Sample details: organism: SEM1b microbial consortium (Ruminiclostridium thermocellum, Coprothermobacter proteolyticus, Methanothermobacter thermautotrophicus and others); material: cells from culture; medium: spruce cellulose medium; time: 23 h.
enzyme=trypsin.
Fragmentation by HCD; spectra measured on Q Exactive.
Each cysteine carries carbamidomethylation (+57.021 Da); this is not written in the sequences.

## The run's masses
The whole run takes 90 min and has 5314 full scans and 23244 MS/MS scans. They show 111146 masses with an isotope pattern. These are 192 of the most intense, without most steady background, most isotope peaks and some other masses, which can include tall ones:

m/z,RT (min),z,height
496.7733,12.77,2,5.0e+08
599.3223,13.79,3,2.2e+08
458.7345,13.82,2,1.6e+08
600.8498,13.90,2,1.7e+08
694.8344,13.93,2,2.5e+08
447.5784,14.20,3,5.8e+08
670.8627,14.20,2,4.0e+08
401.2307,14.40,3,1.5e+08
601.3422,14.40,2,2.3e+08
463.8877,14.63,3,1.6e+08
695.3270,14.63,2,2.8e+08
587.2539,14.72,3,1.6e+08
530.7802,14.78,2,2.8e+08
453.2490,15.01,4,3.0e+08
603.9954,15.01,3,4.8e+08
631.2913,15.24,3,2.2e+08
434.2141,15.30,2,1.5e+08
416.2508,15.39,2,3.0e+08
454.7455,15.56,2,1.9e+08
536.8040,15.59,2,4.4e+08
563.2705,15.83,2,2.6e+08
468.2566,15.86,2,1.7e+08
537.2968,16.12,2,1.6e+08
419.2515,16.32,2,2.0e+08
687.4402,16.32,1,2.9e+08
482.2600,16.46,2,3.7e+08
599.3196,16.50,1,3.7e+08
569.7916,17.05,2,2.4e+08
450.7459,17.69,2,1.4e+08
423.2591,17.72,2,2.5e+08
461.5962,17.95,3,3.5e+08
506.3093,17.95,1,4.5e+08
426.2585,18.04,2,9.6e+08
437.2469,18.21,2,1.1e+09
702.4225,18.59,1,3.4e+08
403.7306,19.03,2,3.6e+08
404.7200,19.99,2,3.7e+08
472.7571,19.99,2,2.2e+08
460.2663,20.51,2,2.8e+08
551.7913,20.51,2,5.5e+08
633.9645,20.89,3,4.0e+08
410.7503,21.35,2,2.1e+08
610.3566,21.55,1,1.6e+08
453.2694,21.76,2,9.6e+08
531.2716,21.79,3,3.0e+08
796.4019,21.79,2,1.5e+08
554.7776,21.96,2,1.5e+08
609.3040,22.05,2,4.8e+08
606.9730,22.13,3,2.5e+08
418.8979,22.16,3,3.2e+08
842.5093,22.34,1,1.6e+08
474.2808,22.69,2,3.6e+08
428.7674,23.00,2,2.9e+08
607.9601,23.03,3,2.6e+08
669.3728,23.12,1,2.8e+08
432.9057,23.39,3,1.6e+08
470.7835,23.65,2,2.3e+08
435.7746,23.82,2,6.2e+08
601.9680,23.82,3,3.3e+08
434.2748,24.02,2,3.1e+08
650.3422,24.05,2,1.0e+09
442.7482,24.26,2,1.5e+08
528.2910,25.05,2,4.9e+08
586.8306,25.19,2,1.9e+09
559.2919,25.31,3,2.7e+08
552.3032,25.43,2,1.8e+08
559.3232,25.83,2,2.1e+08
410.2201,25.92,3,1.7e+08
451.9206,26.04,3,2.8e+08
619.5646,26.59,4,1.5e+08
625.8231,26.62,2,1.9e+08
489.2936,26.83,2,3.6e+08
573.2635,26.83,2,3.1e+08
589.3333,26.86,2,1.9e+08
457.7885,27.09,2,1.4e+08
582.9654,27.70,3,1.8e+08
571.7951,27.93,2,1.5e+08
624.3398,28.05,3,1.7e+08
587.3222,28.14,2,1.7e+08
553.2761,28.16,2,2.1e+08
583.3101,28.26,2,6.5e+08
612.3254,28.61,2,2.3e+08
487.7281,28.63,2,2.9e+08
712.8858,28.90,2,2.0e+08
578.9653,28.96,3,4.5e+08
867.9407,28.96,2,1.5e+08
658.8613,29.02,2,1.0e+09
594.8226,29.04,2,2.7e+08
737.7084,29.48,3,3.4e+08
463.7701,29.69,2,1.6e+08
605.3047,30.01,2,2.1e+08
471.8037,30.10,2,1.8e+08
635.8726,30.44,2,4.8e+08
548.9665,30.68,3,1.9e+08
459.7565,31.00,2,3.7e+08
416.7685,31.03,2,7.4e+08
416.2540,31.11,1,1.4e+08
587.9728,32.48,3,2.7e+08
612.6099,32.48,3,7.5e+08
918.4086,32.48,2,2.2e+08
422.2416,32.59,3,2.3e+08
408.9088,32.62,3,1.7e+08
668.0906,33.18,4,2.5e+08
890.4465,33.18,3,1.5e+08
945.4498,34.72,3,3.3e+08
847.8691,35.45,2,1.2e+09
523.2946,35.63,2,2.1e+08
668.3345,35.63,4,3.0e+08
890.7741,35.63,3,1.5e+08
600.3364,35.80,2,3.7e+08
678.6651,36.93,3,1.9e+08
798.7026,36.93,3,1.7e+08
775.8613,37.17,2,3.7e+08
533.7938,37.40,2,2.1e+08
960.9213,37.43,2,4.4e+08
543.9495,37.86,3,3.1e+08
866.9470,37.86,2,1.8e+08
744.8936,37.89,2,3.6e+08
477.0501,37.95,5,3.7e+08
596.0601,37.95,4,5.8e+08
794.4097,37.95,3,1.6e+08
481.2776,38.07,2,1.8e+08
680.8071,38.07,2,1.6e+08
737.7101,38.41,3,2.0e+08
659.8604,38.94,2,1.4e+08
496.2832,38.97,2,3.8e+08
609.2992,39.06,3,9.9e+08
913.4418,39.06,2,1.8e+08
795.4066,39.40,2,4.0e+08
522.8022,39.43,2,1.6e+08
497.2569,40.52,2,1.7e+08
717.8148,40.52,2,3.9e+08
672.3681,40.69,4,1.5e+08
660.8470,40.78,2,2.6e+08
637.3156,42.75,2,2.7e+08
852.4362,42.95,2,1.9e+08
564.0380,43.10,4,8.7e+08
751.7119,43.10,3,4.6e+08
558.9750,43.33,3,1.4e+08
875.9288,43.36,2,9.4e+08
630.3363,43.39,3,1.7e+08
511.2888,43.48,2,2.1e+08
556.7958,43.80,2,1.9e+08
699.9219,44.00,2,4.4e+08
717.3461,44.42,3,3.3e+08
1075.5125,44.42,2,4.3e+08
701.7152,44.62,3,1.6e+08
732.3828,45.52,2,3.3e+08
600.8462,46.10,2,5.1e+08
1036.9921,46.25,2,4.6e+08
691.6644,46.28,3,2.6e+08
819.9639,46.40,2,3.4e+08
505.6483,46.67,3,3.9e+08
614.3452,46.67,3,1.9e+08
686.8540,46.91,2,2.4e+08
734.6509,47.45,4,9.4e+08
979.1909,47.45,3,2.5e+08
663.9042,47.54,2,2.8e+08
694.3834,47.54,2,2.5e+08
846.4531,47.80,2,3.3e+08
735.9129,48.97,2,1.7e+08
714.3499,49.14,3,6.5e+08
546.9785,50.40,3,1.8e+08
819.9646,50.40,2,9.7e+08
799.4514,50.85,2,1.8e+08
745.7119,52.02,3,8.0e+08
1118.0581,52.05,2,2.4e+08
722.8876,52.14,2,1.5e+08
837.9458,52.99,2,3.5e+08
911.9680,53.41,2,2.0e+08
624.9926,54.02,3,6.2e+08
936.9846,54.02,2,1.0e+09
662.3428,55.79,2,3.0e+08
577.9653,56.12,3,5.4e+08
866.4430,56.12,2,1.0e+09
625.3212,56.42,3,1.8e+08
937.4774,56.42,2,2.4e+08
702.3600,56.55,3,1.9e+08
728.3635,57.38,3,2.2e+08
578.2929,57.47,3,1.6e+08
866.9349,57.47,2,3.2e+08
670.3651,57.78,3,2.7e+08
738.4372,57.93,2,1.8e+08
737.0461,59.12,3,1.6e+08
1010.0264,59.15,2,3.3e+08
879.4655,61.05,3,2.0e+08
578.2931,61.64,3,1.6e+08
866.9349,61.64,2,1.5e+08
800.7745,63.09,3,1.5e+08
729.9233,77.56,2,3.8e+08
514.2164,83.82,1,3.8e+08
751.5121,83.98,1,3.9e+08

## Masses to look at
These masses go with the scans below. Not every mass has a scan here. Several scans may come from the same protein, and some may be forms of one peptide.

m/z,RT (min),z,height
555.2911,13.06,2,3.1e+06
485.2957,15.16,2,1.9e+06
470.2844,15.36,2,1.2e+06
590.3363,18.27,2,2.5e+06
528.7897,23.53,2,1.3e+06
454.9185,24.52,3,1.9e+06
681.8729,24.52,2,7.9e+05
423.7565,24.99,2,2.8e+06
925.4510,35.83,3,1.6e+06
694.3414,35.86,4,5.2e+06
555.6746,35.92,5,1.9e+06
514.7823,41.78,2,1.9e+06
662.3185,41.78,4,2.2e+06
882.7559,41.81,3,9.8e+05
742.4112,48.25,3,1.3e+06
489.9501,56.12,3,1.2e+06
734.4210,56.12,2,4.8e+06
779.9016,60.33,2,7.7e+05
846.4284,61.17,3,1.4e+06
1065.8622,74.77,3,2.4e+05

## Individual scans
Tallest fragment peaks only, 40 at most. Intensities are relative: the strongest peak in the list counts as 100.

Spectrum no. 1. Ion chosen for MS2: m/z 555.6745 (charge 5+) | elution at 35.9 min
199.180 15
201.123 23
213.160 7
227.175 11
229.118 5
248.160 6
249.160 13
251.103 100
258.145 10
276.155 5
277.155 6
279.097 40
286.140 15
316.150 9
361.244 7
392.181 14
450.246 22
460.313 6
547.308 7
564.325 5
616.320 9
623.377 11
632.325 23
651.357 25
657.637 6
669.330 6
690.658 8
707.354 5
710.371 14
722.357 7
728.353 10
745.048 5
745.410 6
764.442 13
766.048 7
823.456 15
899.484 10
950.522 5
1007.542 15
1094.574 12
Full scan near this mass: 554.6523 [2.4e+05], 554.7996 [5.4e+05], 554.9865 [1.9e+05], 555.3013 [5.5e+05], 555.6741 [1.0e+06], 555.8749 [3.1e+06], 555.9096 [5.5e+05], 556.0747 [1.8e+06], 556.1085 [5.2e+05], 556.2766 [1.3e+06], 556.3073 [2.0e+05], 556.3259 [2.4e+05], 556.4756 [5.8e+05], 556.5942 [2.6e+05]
Proposed sequence: SIDYLIVNHM[Oxidation]EPDHSGWISNFRK
How sure: 99%
Source protein: Anaerobic nitric oxide reductase flavorubredoxin NorV (norV, L7VTC7, Thermoclostridium stercorarium)
Annotation: y4+ at 564.325; y5+ at 651.357; y6+ at 764.442; y7+ at 950.522; y8+ at 1007.542; y9+ at 1094.574; y10++ at 616.320; y12++ at 722.357; y16+++ at 657.637; y17+++ at 690.658; y18+++ at 728.353; y19+++ at 766.048; b2+ at 201.123; b3+ at 316.150; int(IDY) at 392.181

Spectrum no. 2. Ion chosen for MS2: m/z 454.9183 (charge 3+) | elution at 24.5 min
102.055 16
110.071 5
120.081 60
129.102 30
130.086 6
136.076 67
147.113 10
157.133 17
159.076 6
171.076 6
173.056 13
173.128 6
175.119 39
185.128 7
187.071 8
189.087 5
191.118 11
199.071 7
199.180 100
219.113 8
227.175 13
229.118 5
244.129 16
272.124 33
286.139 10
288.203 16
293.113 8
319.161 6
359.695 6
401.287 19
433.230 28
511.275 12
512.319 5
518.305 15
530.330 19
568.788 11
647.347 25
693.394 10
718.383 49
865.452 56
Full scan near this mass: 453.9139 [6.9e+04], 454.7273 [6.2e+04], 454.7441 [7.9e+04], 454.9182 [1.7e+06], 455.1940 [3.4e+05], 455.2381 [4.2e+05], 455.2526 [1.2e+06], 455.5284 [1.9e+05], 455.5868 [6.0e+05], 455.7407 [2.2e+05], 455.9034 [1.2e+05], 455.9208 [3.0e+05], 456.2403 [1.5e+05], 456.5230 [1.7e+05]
Proposed sequence: LIDGVFAENTKR
How sure: 99%
Source protein: 2-methylthioadenine synthetase (COPRO5265_0818, B5Y8R0, Coprothermobacter proteolyticus)
Annotation: y1+ at 175.119; y4+ at 518.305; y5+ at 647.347; y6+ at 718.383; y6++ at 359.695; y7+ at 865.452; y7++ at 433.230; y9++ at 511.275; y10++ at 568.788; b2+ at 227.175; a2+ at 199.180; int(DG) at 173.056; int(FA-CO) at 191.118; int(FA) at 219.113; int(ID) at 229.118; int(DGV) at 272.124; int(IDG) at 286.139; imm E at 102.055; imm F at 120.081

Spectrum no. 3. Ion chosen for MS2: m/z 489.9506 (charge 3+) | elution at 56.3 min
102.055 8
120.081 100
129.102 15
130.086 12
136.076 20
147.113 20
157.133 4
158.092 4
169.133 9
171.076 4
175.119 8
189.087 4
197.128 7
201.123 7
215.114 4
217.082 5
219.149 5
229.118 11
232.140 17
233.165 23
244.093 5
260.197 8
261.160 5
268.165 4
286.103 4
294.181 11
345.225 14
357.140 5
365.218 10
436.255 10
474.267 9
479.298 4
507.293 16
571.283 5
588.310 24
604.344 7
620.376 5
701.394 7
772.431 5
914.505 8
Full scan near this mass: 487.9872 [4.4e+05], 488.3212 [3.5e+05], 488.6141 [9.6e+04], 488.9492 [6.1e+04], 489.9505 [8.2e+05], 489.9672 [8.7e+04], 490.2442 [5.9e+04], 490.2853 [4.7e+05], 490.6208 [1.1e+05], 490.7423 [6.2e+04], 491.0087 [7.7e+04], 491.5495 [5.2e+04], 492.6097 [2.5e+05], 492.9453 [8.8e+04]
Proposed sequence: LFPPVAAALNEIGR
How sure: 99%
Source protein: Anaerobic nitric oxide reductase flavorubredoxin NorV (norV, L7VTC7, Thermoclostridium stercorarium)
Annotation: y1+ at 175.119; y2+ at 232.140; y3+ at 345.225; y4+ at 474.267; y5+ at 588.310; y6+ at 701.394; y7+ at 772.431; y9+ at 914.505; y10++ at 507.293; y12++ at 604.344; b2+ at 261.160; y1-NH3+ at 158.092; y2-NH3+ at 215.114; y5-NH3+ at 571.283; a2+ at 233.165; int(PV-CO) at 169.133; int(PV) at 197.128; int(NE) at 244.093; int(PVA) at 268.165; int(PPV) at 294.181; int(PPVA) at 365.218; int(PPVAA) at 436.255; imm E at 102.055; imm F at 120.081

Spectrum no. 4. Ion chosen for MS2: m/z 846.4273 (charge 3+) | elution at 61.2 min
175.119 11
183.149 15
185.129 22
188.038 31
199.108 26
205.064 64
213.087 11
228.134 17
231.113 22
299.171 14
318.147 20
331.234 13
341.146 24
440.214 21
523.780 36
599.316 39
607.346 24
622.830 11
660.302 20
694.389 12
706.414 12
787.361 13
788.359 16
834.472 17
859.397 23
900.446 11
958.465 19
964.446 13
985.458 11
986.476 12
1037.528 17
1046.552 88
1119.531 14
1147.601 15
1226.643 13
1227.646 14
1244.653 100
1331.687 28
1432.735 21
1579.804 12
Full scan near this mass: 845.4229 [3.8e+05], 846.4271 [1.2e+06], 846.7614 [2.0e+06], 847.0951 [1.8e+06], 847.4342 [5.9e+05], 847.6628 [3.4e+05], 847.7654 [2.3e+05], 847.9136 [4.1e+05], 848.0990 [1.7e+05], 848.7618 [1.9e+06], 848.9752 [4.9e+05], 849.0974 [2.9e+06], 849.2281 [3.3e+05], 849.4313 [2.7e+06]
Proposed sequence: GM[Oxidation]LDAGVAGAVFTSPTPDQVFEAIK
How sure: 99%
Source protein: phosphoenolpyruvate--glycerone phosphotransferase (dhaK, F4LVR8, Tepidanaerobacter acetatoxydans)
Annotation: y3+ at 331.234; y5+ at 607.346; y6+ at 706.414; y7+ at 834.472; y9+ at 1046.552; y9++ at 523.780; y10+ at 1147.601; y11+ at 1244.653; y11++ at 622.830; y12+ at 1331.687; y13+ at 1432.735; y14+ at 1579.804; b2+ at 205.064; b3+ at 318.147; b7+ at 660.302; b9+ at 788.359; b10+ at 859.397; b11+ at 958.465; y11-H2O+ at 1226.643; b5-CH4SO+ at 440.214; int(AI) at 185.129; int(PT) at 199.108; int(PD) at 213.087; int(QV) at 228.134; int(AGVA) at 299.171; int(PDQ) at 341.146; y11-H2O+ isotope at 1227.646

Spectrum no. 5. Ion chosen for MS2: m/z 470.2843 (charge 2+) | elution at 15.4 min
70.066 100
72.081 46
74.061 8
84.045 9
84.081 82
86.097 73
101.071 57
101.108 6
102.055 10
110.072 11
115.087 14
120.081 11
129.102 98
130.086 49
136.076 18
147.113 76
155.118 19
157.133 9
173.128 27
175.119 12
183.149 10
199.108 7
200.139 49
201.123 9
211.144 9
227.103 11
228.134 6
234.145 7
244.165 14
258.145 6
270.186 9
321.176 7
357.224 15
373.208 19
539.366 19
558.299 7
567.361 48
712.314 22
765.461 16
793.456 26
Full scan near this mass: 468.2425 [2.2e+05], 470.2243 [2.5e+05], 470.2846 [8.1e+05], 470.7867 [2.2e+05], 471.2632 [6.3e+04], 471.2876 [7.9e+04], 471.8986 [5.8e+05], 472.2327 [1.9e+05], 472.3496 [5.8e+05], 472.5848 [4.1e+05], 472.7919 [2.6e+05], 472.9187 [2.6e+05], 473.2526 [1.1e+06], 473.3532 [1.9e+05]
Proposed sequence: SLRPLPEK
How sure: 95%
Source protein: Lysine--tRNA ligase (lysS, F4LSY0, Tepidanaerobacter acetatoxydans)
Annotation: y1+ at 147.113; y3+ at 373.208; b2+ at 201.123; b3+ at 357.224; b5+ at 567.361; b7+ at 793.456; y1-H2O+ at 129.102; y1-NH3+ at 130.086; y2-H2O+ at 258.145; a2+ at 173.128; a5+ at 539.366; a7+ at 765.461; int(PL-CO) at 183.149; int(PE-CO) at 199.108; int(PL) at 211.144; int(PE) at 227.103; imm P at 70.066; imm E-H2O at 84.045; imm K-NH3 at 84.081; imm L/I at 86.097; imm K at 101.108; imm E at 102.055

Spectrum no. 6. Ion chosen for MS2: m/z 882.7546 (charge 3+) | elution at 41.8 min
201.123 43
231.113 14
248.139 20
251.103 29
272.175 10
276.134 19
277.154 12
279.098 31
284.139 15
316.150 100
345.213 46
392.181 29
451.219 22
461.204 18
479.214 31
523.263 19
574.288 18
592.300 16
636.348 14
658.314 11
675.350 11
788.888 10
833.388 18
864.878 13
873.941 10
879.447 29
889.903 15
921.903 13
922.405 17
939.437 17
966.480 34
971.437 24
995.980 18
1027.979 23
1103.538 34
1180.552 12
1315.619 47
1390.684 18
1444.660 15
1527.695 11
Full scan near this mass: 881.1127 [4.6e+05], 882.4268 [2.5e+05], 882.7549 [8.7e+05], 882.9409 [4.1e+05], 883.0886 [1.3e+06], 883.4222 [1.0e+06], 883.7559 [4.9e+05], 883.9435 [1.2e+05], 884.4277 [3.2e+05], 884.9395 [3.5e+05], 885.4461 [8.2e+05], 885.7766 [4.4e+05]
Against scan 1, this peptide measures about 128.09 Da lighter. The peaks in common include that scan's b2+ and b3+. Shifted by that mass, divided by the ion's charge: scan 1's y5+ to 523.263 (y4+ here), y6+ to 636.348 (y5+ here), y8+ to 879.447 (y7+ here), y9+ to 966.480 (y8+ here), y12++ to 658.314 (y11++ here).
Proposed sequence: SIDYLIVNHM[Oxidation]EPDHSGWISNFR
How sure: 99%
Source protein: Anaerobic nitric oxide reductase flavorubredoxin NorV (norV, L7VTC7, Thermoclostridium stercorarium)
Annotation: y4+ at 523.263; y5+ at 636.348; y7+ at 879.447; y8+ at 966.480; y9+ at 1103.538; y11+ at 1315.619; y11++ at 658.314; y12+ at 1444.660; y14++ at 864.878; y15++ at 921.903; y16++ at 971.437; y17++ at 1027.979; b2+ at 201.123; b3+ at 316.150; b4+ at 479.214; b5+ at 592.300; y13-CH4SO+ at 1527.695; y15-CH4SO++ at 889.903; y16-CH4SO++ at 939.437; y17-CH4SO++ at 995.980; b4-H2O+ at 461.204; b5-H2O+ at 574.288; a4+ at 451.219; int(DY-CO) at 251.103; int(YL) at 277.154; int(DY) at 279.098; int(IDY) at 392.181; y15++ isotope at 922.405

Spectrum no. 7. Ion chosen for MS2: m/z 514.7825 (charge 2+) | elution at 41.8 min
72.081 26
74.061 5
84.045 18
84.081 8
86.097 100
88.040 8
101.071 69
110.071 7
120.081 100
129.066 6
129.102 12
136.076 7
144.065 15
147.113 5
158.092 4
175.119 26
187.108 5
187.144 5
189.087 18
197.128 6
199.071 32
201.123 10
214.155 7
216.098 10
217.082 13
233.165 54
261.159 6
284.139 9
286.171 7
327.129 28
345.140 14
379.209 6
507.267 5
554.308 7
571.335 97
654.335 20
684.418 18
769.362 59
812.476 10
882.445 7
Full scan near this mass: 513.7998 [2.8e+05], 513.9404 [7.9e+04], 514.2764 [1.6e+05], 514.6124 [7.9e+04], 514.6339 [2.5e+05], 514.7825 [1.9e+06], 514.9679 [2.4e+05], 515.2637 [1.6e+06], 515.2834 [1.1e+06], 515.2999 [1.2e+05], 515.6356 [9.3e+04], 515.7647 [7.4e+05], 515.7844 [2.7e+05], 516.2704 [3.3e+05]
Proposed sequence: DTQIPWIR
How sure: 98%
Source protein: 2-methylthioadenine synthetase (COPRO5265_0818, B5Y8R0, Coprothermobacter proteolyticus)
Annotation: y1+ at 175.119; y4+ at 571.335; y4++ at 286.171; y5+ at 684.418; y6+ at 812.476; b2+ at 217.082; b3+ at 345.140; y1-NH3+ at 158.092; y4-NH3+ at 554.308; b2-H2O+ at 199.071; b3-H2O+ at 327.129; a1+ at 88.040; a2+ at 189.087; int(PW) at 284.139; imm T at 74.061; imm Q-NH3 at 84.045; imm L/I at 86.097; imm Q at 101.071
Further peaks fit a co-eluting peptide: FIDFQGFR, charge 2, m/z 515.26; its peaks: b2+ at 261.159; y3+ at 379.209; y4+ at 507.267; y5+ at 654.335; y6+ at 769.362; y7+ at 882.445

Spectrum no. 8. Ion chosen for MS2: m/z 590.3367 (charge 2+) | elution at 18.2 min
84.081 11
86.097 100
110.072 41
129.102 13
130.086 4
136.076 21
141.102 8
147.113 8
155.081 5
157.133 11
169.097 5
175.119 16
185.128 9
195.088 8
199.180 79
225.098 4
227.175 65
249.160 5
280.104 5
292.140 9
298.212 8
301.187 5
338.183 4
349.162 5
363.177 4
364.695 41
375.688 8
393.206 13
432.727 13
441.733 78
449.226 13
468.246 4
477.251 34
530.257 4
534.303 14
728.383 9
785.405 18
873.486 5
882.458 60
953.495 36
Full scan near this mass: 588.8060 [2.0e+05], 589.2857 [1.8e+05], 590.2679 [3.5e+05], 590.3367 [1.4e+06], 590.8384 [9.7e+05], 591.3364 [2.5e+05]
Proposed sequence: IIAPGHGPVYR
How sure: 99%
Source protein: Anaerobic nitric oxide reductase flavorubredoxin NorV (norV, L7VTC7, Thermoclostridium stercorarium)
Annotation: y1+ at 175.119; y2+ at 338.183; y4+ at 534.303; y6+ at 728.383; y6++ at 364.695; y7+ at 785.405; y7++ at 393.206; y8+ at 882.458; y8++ at 441.733; y9+ at 953.495; y9++ at 477.251; b2+ at 227.175; b3+ at 298.212; a2+ at 199.180; int(AP-CO) at 141.102; int(PG) at 155.081; int(IA-CO) at 157.133; int(AP) at 169.097; int(IA) at 185.128; int(GH) at 195.088; int(PGH) at 292.140; int(PGHG) at 349.162; int(APGH) at 363.177; imm L/I at 86.097; imm H at 110.072; imm Y at 136.076

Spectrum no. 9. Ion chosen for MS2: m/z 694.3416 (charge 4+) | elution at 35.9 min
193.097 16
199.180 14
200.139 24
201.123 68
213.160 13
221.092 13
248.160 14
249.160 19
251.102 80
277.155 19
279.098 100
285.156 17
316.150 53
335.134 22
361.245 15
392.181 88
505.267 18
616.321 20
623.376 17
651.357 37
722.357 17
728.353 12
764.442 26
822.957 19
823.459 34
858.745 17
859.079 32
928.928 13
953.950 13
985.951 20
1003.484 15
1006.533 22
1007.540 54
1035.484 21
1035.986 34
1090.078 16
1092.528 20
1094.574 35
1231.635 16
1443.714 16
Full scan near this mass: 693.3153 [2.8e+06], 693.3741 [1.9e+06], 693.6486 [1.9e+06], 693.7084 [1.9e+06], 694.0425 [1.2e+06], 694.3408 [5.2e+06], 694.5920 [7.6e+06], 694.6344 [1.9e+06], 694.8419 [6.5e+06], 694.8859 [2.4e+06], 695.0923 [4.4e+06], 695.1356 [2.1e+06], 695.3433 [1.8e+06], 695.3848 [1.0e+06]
The same neutral mass as scan 1, at another charge and at about the same time. Recurring here: scan 1's b3+, y5+, y6+, y8+, y9+, y10++, y12++ and y18+++.
Proposed sequence: SIDYLIVNHM[Oxidation]EPDHSGWISNFRK
How sure: 99%
Source protein: Anaerobic nitric oxide reductase flavorubredoxin NorV (norV, L7VTC7, Thermoclostridium stercorarium)
Annotation: y5+ at 651.357; y6+ at 764.442; y8+ at 1007.540; y9+ at 1094.574; y10+ at 1231.635; y10++ at 616.321; y12+ at 1443.714; y12++ at 722.357; y15++ at 928.928; y16++ at 985.951; y17++ at 1035.484; y18+++ at 728.353; y21+++ at 858.745; b2+ at 201.123; b3+ at 316.150; y16-CH4SO++ at 953.950; y17-CH4SO++ at 1003.484; int(IDY) at 392.181; int(IDYL) at 505.267; y21+++ isotope at 859.079; y17++ isotope at 1035.986

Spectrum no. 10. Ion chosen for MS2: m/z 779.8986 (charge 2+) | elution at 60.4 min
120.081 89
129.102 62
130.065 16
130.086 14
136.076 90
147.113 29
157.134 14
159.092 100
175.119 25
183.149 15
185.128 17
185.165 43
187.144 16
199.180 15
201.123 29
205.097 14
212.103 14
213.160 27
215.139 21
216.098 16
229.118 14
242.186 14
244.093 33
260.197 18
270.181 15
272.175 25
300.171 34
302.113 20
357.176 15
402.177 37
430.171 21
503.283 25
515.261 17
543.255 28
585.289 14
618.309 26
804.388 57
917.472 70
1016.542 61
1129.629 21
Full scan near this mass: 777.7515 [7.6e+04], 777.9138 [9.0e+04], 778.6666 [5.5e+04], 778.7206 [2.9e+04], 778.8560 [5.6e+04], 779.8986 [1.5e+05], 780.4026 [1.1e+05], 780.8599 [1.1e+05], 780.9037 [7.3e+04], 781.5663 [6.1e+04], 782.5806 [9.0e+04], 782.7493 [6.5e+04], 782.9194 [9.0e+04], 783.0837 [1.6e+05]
Proposed sequence: AGDWLVLWDDQLK
How sure: 99%
Source protein: DAK2 domain protein (COPRO5265_0277, B5Y797, Coprothermobacter proteolyticus)
Annotation: y1+ at 147.113; y2+ at 260.197; y4+ at 503.283; y5+ at 618.309; y6+ at 804.388; y7+ at 917.472; y8+ at 1016.542; y9+ at 1129.629; b3+ at 244.093; b4+ at 430.171; b5+ at 543.255; y1-H2O+ at 129.102; y1-NH3+ at 130.086; y2-H2O+ at 242.186; a3+ at 216.098; a4+ at 402.177; a5+ at 515.261; int(LV-CO) at 185.165; int(LV) at 213.160; int(WL-CO) at 272.175; int(WL) at 300.171; int(DW) at 302.113; int(DQL) at 357.176; imm W at 159.092

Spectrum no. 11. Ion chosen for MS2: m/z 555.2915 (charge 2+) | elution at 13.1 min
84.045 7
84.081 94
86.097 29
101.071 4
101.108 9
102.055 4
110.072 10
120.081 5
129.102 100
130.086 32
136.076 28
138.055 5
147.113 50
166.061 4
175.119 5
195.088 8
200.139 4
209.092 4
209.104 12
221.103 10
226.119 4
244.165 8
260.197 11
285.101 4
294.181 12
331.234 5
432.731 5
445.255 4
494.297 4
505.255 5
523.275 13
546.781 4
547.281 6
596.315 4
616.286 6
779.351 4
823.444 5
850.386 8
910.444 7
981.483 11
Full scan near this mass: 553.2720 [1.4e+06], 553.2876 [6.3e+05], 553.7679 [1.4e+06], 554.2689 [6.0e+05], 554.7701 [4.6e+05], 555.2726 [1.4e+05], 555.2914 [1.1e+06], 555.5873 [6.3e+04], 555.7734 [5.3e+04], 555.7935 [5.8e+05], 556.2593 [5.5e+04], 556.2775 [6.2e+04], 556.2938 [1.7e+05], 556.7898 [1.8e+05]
Proposed sequence: no reliable match

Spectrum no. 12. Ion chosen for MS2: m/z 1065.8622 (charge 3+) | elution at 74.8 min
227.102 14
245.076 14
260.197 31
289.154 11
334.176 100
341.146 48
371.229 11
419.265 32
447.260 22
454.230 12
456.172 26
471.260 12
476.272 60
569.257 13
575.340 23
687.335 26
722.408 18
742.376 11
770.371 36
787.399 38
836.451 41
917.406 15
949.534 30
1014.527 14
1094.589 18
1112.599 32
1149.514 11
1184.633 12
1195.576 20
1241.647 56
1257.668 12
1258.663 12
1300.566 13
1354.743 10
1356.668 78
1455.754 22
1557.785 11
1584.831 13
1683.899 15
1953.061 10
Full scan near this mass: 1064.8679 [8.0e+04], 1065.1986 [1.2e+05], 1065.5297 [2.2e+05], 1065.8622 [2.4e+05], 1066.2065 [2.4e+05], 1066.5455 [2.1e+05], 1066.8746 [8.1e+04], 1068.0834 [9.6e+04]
Proposed sequence: unknown

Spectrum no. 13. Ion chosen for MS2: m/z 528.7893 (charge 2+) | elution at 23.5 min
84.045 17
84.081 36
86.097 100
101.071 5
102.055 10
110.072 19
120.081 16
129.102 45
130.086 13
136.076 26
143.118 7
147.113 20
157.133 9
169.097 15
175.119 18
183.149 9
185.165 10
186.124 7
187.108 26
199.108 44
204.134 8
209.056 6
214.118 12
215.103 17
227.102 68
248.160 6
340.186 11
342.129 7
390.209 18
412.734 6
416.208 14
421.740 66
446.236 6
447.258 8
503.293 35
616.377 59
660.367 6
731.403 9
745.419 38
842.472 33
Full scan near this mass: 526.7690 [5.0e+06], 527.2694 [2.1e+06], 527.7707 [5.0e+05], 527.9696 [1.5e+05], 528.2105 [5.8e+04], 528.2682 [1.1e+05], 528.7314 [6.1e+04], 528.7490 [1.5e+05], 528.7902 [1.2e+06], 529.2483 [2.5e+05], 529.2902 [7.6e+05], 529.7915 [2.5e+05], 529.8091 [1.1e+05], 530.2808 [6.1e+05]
Proposed sequence: VDPEIINTR
How sure: 99%
Source protein: 2-methylthioadenine synthetase (COPRO5265_0818, B5Y8R0, Coprothermobacter proteolyticus)
Annotation: y1+ at 175.119; y3+ at 390.209; y4+ at 503.293; y5+ at 616.377; y6+ at 745.419; y7+ at 842.472; y7++ at 421.740; b2+ at 215.103; y7-H2O++ at 412.734; a2+ at 187.108; int(PE-CO) at 199.108; int(PE) at 227.102; int(PEI) at 340.186; int(DPE) at 342.129; imm E-H2O at 84.045; imm L/I at 86.097; imm E at 102.055

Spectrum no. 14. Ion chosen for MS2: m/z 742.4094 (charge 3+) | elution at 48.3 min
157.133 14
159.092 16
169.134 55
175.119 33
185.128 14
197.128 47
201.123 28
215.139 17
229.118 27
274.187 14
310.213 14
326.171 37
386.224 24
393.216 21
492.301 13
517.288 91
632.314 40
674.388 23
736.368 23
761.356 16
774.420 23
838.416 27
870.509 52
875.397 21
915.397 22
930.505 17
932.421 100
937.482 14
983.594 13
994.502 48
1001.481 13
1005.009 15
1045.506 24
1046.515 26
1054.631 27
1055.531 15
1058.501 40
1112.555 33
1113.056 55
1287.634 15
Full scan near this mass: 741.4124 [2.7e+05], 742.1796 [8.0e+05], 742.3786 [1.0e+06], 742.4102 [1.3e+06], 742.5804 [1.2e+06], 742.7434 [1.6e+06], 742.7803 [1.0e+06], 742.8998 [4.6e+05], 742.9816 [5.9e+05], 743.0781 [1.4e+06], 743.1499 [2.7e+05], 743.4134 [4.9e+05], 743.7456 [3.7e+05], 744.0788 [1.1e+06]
Proposed sequence: no peptide assigned

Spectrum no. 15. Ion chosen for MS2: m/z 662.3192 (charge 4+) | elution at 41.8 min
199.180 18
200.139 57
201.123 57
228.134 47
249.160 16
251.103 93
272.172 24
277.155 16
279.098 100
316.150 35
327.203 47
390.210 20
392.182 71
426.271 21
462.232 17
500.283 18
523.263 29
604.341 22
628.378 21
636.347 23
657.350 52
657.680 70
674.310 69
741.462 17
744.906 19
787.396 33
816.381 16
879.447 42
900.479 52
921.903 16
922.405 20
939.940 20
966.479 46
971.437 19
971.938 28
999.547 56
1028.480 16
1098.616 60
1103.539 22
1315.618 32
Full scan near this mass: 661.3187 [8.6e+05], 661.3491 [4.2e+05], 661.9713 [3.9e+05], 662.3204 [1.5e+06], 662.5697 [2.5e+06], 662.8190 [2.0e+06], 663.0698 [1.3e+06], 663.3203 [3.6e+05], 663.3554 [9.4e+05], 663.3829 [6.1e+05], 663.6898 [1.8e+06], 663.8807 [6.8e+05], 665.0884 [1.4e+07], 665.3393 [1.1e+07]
The same neutral mass as scan 6, at another charge and at about the same time. Shared peaks include scan 6's y4+, y5+, y7+, y8+, y9+, y11+, y15++ and y16++.
Proposed sequence: SIDYLIVNHM[Oxidation]EPDHSGWISNFR
How sure: 90%
Source protein: Anaerobic nitric oxide reductase flavorubredoxin NorV (norV, L7VTC7, Thermoclostridium stercorarium)
Annotation: y4+ at 523.263; y5+ at 636.347; y7+ at 879.447; y8+ at 966.479; y9+ at 1103.539; y11+ at 1315.618; y15++ at 921.903; y16++ at 971.437; b2+ at 201.123; b3+ at 316.150; b8-H2O+ at 900.479; int(IVN) at 327.203; int(IDY) at 392.182; int(ISNF) at 462.232; y15++ isotope at 922.405; y16++ isotope at 971.938

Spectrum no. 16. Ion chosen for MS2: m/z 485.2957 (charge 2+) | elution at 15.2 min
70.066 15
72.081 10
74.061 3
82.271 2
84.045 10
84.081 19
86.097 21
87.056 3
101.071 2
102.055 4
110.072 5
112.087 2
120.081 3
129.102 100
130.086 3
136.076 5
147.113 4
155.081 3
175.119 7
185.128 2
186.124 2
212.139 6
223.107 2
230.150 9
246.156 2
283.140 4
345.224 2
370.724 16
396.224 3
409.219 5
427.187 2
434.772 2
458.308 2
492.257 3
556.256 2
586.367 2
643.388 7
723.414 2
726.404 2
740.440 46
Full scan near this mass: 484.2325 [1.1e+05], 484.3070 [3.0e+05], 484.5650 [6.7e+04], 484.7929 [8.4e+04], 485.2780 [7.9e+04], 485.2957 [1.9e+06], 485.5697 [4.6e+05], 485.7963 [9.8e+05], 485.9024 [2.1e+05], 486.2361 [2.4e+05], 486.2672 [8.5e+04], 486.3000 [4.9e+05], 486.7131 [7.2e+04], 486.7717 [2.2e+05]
Proposed sequence: TKPGQLIGR
How sure: 99%
Source protein: 2-methylthioadenine synthetase (COPRO5265_0818, B5Y8R0, Coprothermobacter proteolyticus)
Annotation: y1+ at 175.119; y3+ at 345.224; y4+ at 458.308; y5+ at 586.367; y6+ at 643.388; y7+ at 740.440; y7++ at 370.724; y8++ at 434.772; b2+ at 230.150; y7-NH3+ at 723.414; b2-H2O+ at 212.139; a1+ at 74.061; int(PG) at 155.081; int(PGQ) at 283.140; int(PGQL) at 396.224; imm P at 70.066; imm Q-NH3 at 84.045; imm K-NH3 at 84.081; imm L/I at 86.097; imm Q at 101.071; imm R-NH3 at 112.087

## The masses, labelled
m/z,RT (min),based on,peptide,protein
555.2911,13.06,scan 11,unlabelled,-
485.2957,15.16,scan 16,TKPGQLIGR,2-methylthioadenine synthetase (B5Y8R0)
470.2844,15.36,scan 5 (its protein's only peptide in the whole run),SLRPLPEK,lysS (rests on one peptide)
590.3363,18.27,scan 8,IIAPGHGPVYR,norV
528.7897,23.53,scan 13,VDPEIINTR,2-methylthioadenine synthetase (B5Y8R0)
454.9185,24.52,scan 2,LIDGVFAENTKR,2-methylthioadenine synthetase (B5Y8R0)
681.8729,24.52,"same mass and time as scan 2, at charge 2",LIDGVFAENTKR,2-methylthioadenine synthetase (B5Y8R0)
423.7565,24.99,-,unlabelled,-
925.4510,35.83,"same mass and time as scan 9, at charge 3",SIDYLIVNHM[Oxidation]EPDHSGWISNFRK,norV
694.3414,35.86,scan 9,SIDYLIVNHM[Oxidation]EPDHSGWISNFRK,norV
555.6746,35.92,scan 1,SIDYLIVNHM[Oxidation]EPDHSGWISNFRK,norV
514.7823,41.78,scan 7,DTQIPWIR,2-methylthioadenine synthetase (B5Y8R0)
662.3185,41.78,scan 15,SIDYLIVNHM[Oxidation]EPDHSGWISNFR,norV
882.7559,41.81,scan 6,SIDYLIVNHM[Oxidation]EPDHSGWISNFR,norV
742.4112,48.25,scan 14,unlabelled,-
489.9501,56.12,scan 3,LFPPVAAALNEIGR,norV
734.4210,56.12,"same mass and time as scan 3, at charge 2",LFPPVAAALNEIGR,norV
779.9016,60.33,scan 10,AGDWLVLWDDQLK,DAK2 domain protein (B5Y797)
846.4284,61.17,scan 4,GM[Oxidation]LDAGVAGAVFTSPTPDQVFEAIK,dhaK
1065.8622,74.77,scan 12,unlabelled,-

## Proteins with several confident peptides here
- Scans 1, 3, 6, 8, 9 and 15: 4 peptides of Anaerobic nitric oxide reductase flavorubredoxin NorV (norV, L7VTC7, Thermoclostridium stercorarium). These scans cover residues 73-95, 224-234 and 322-335 of its 407 residues.
- Scans 2, 7, 13 and 16: 4 peptides of 2-methylthioadenine synthetase (COPRO5265_0818, B5Y8R0, Coprothermobacter proteolyticus). These scans cover residues 203-210, 267-278, 328-336 and 406-414 of its 424 residues.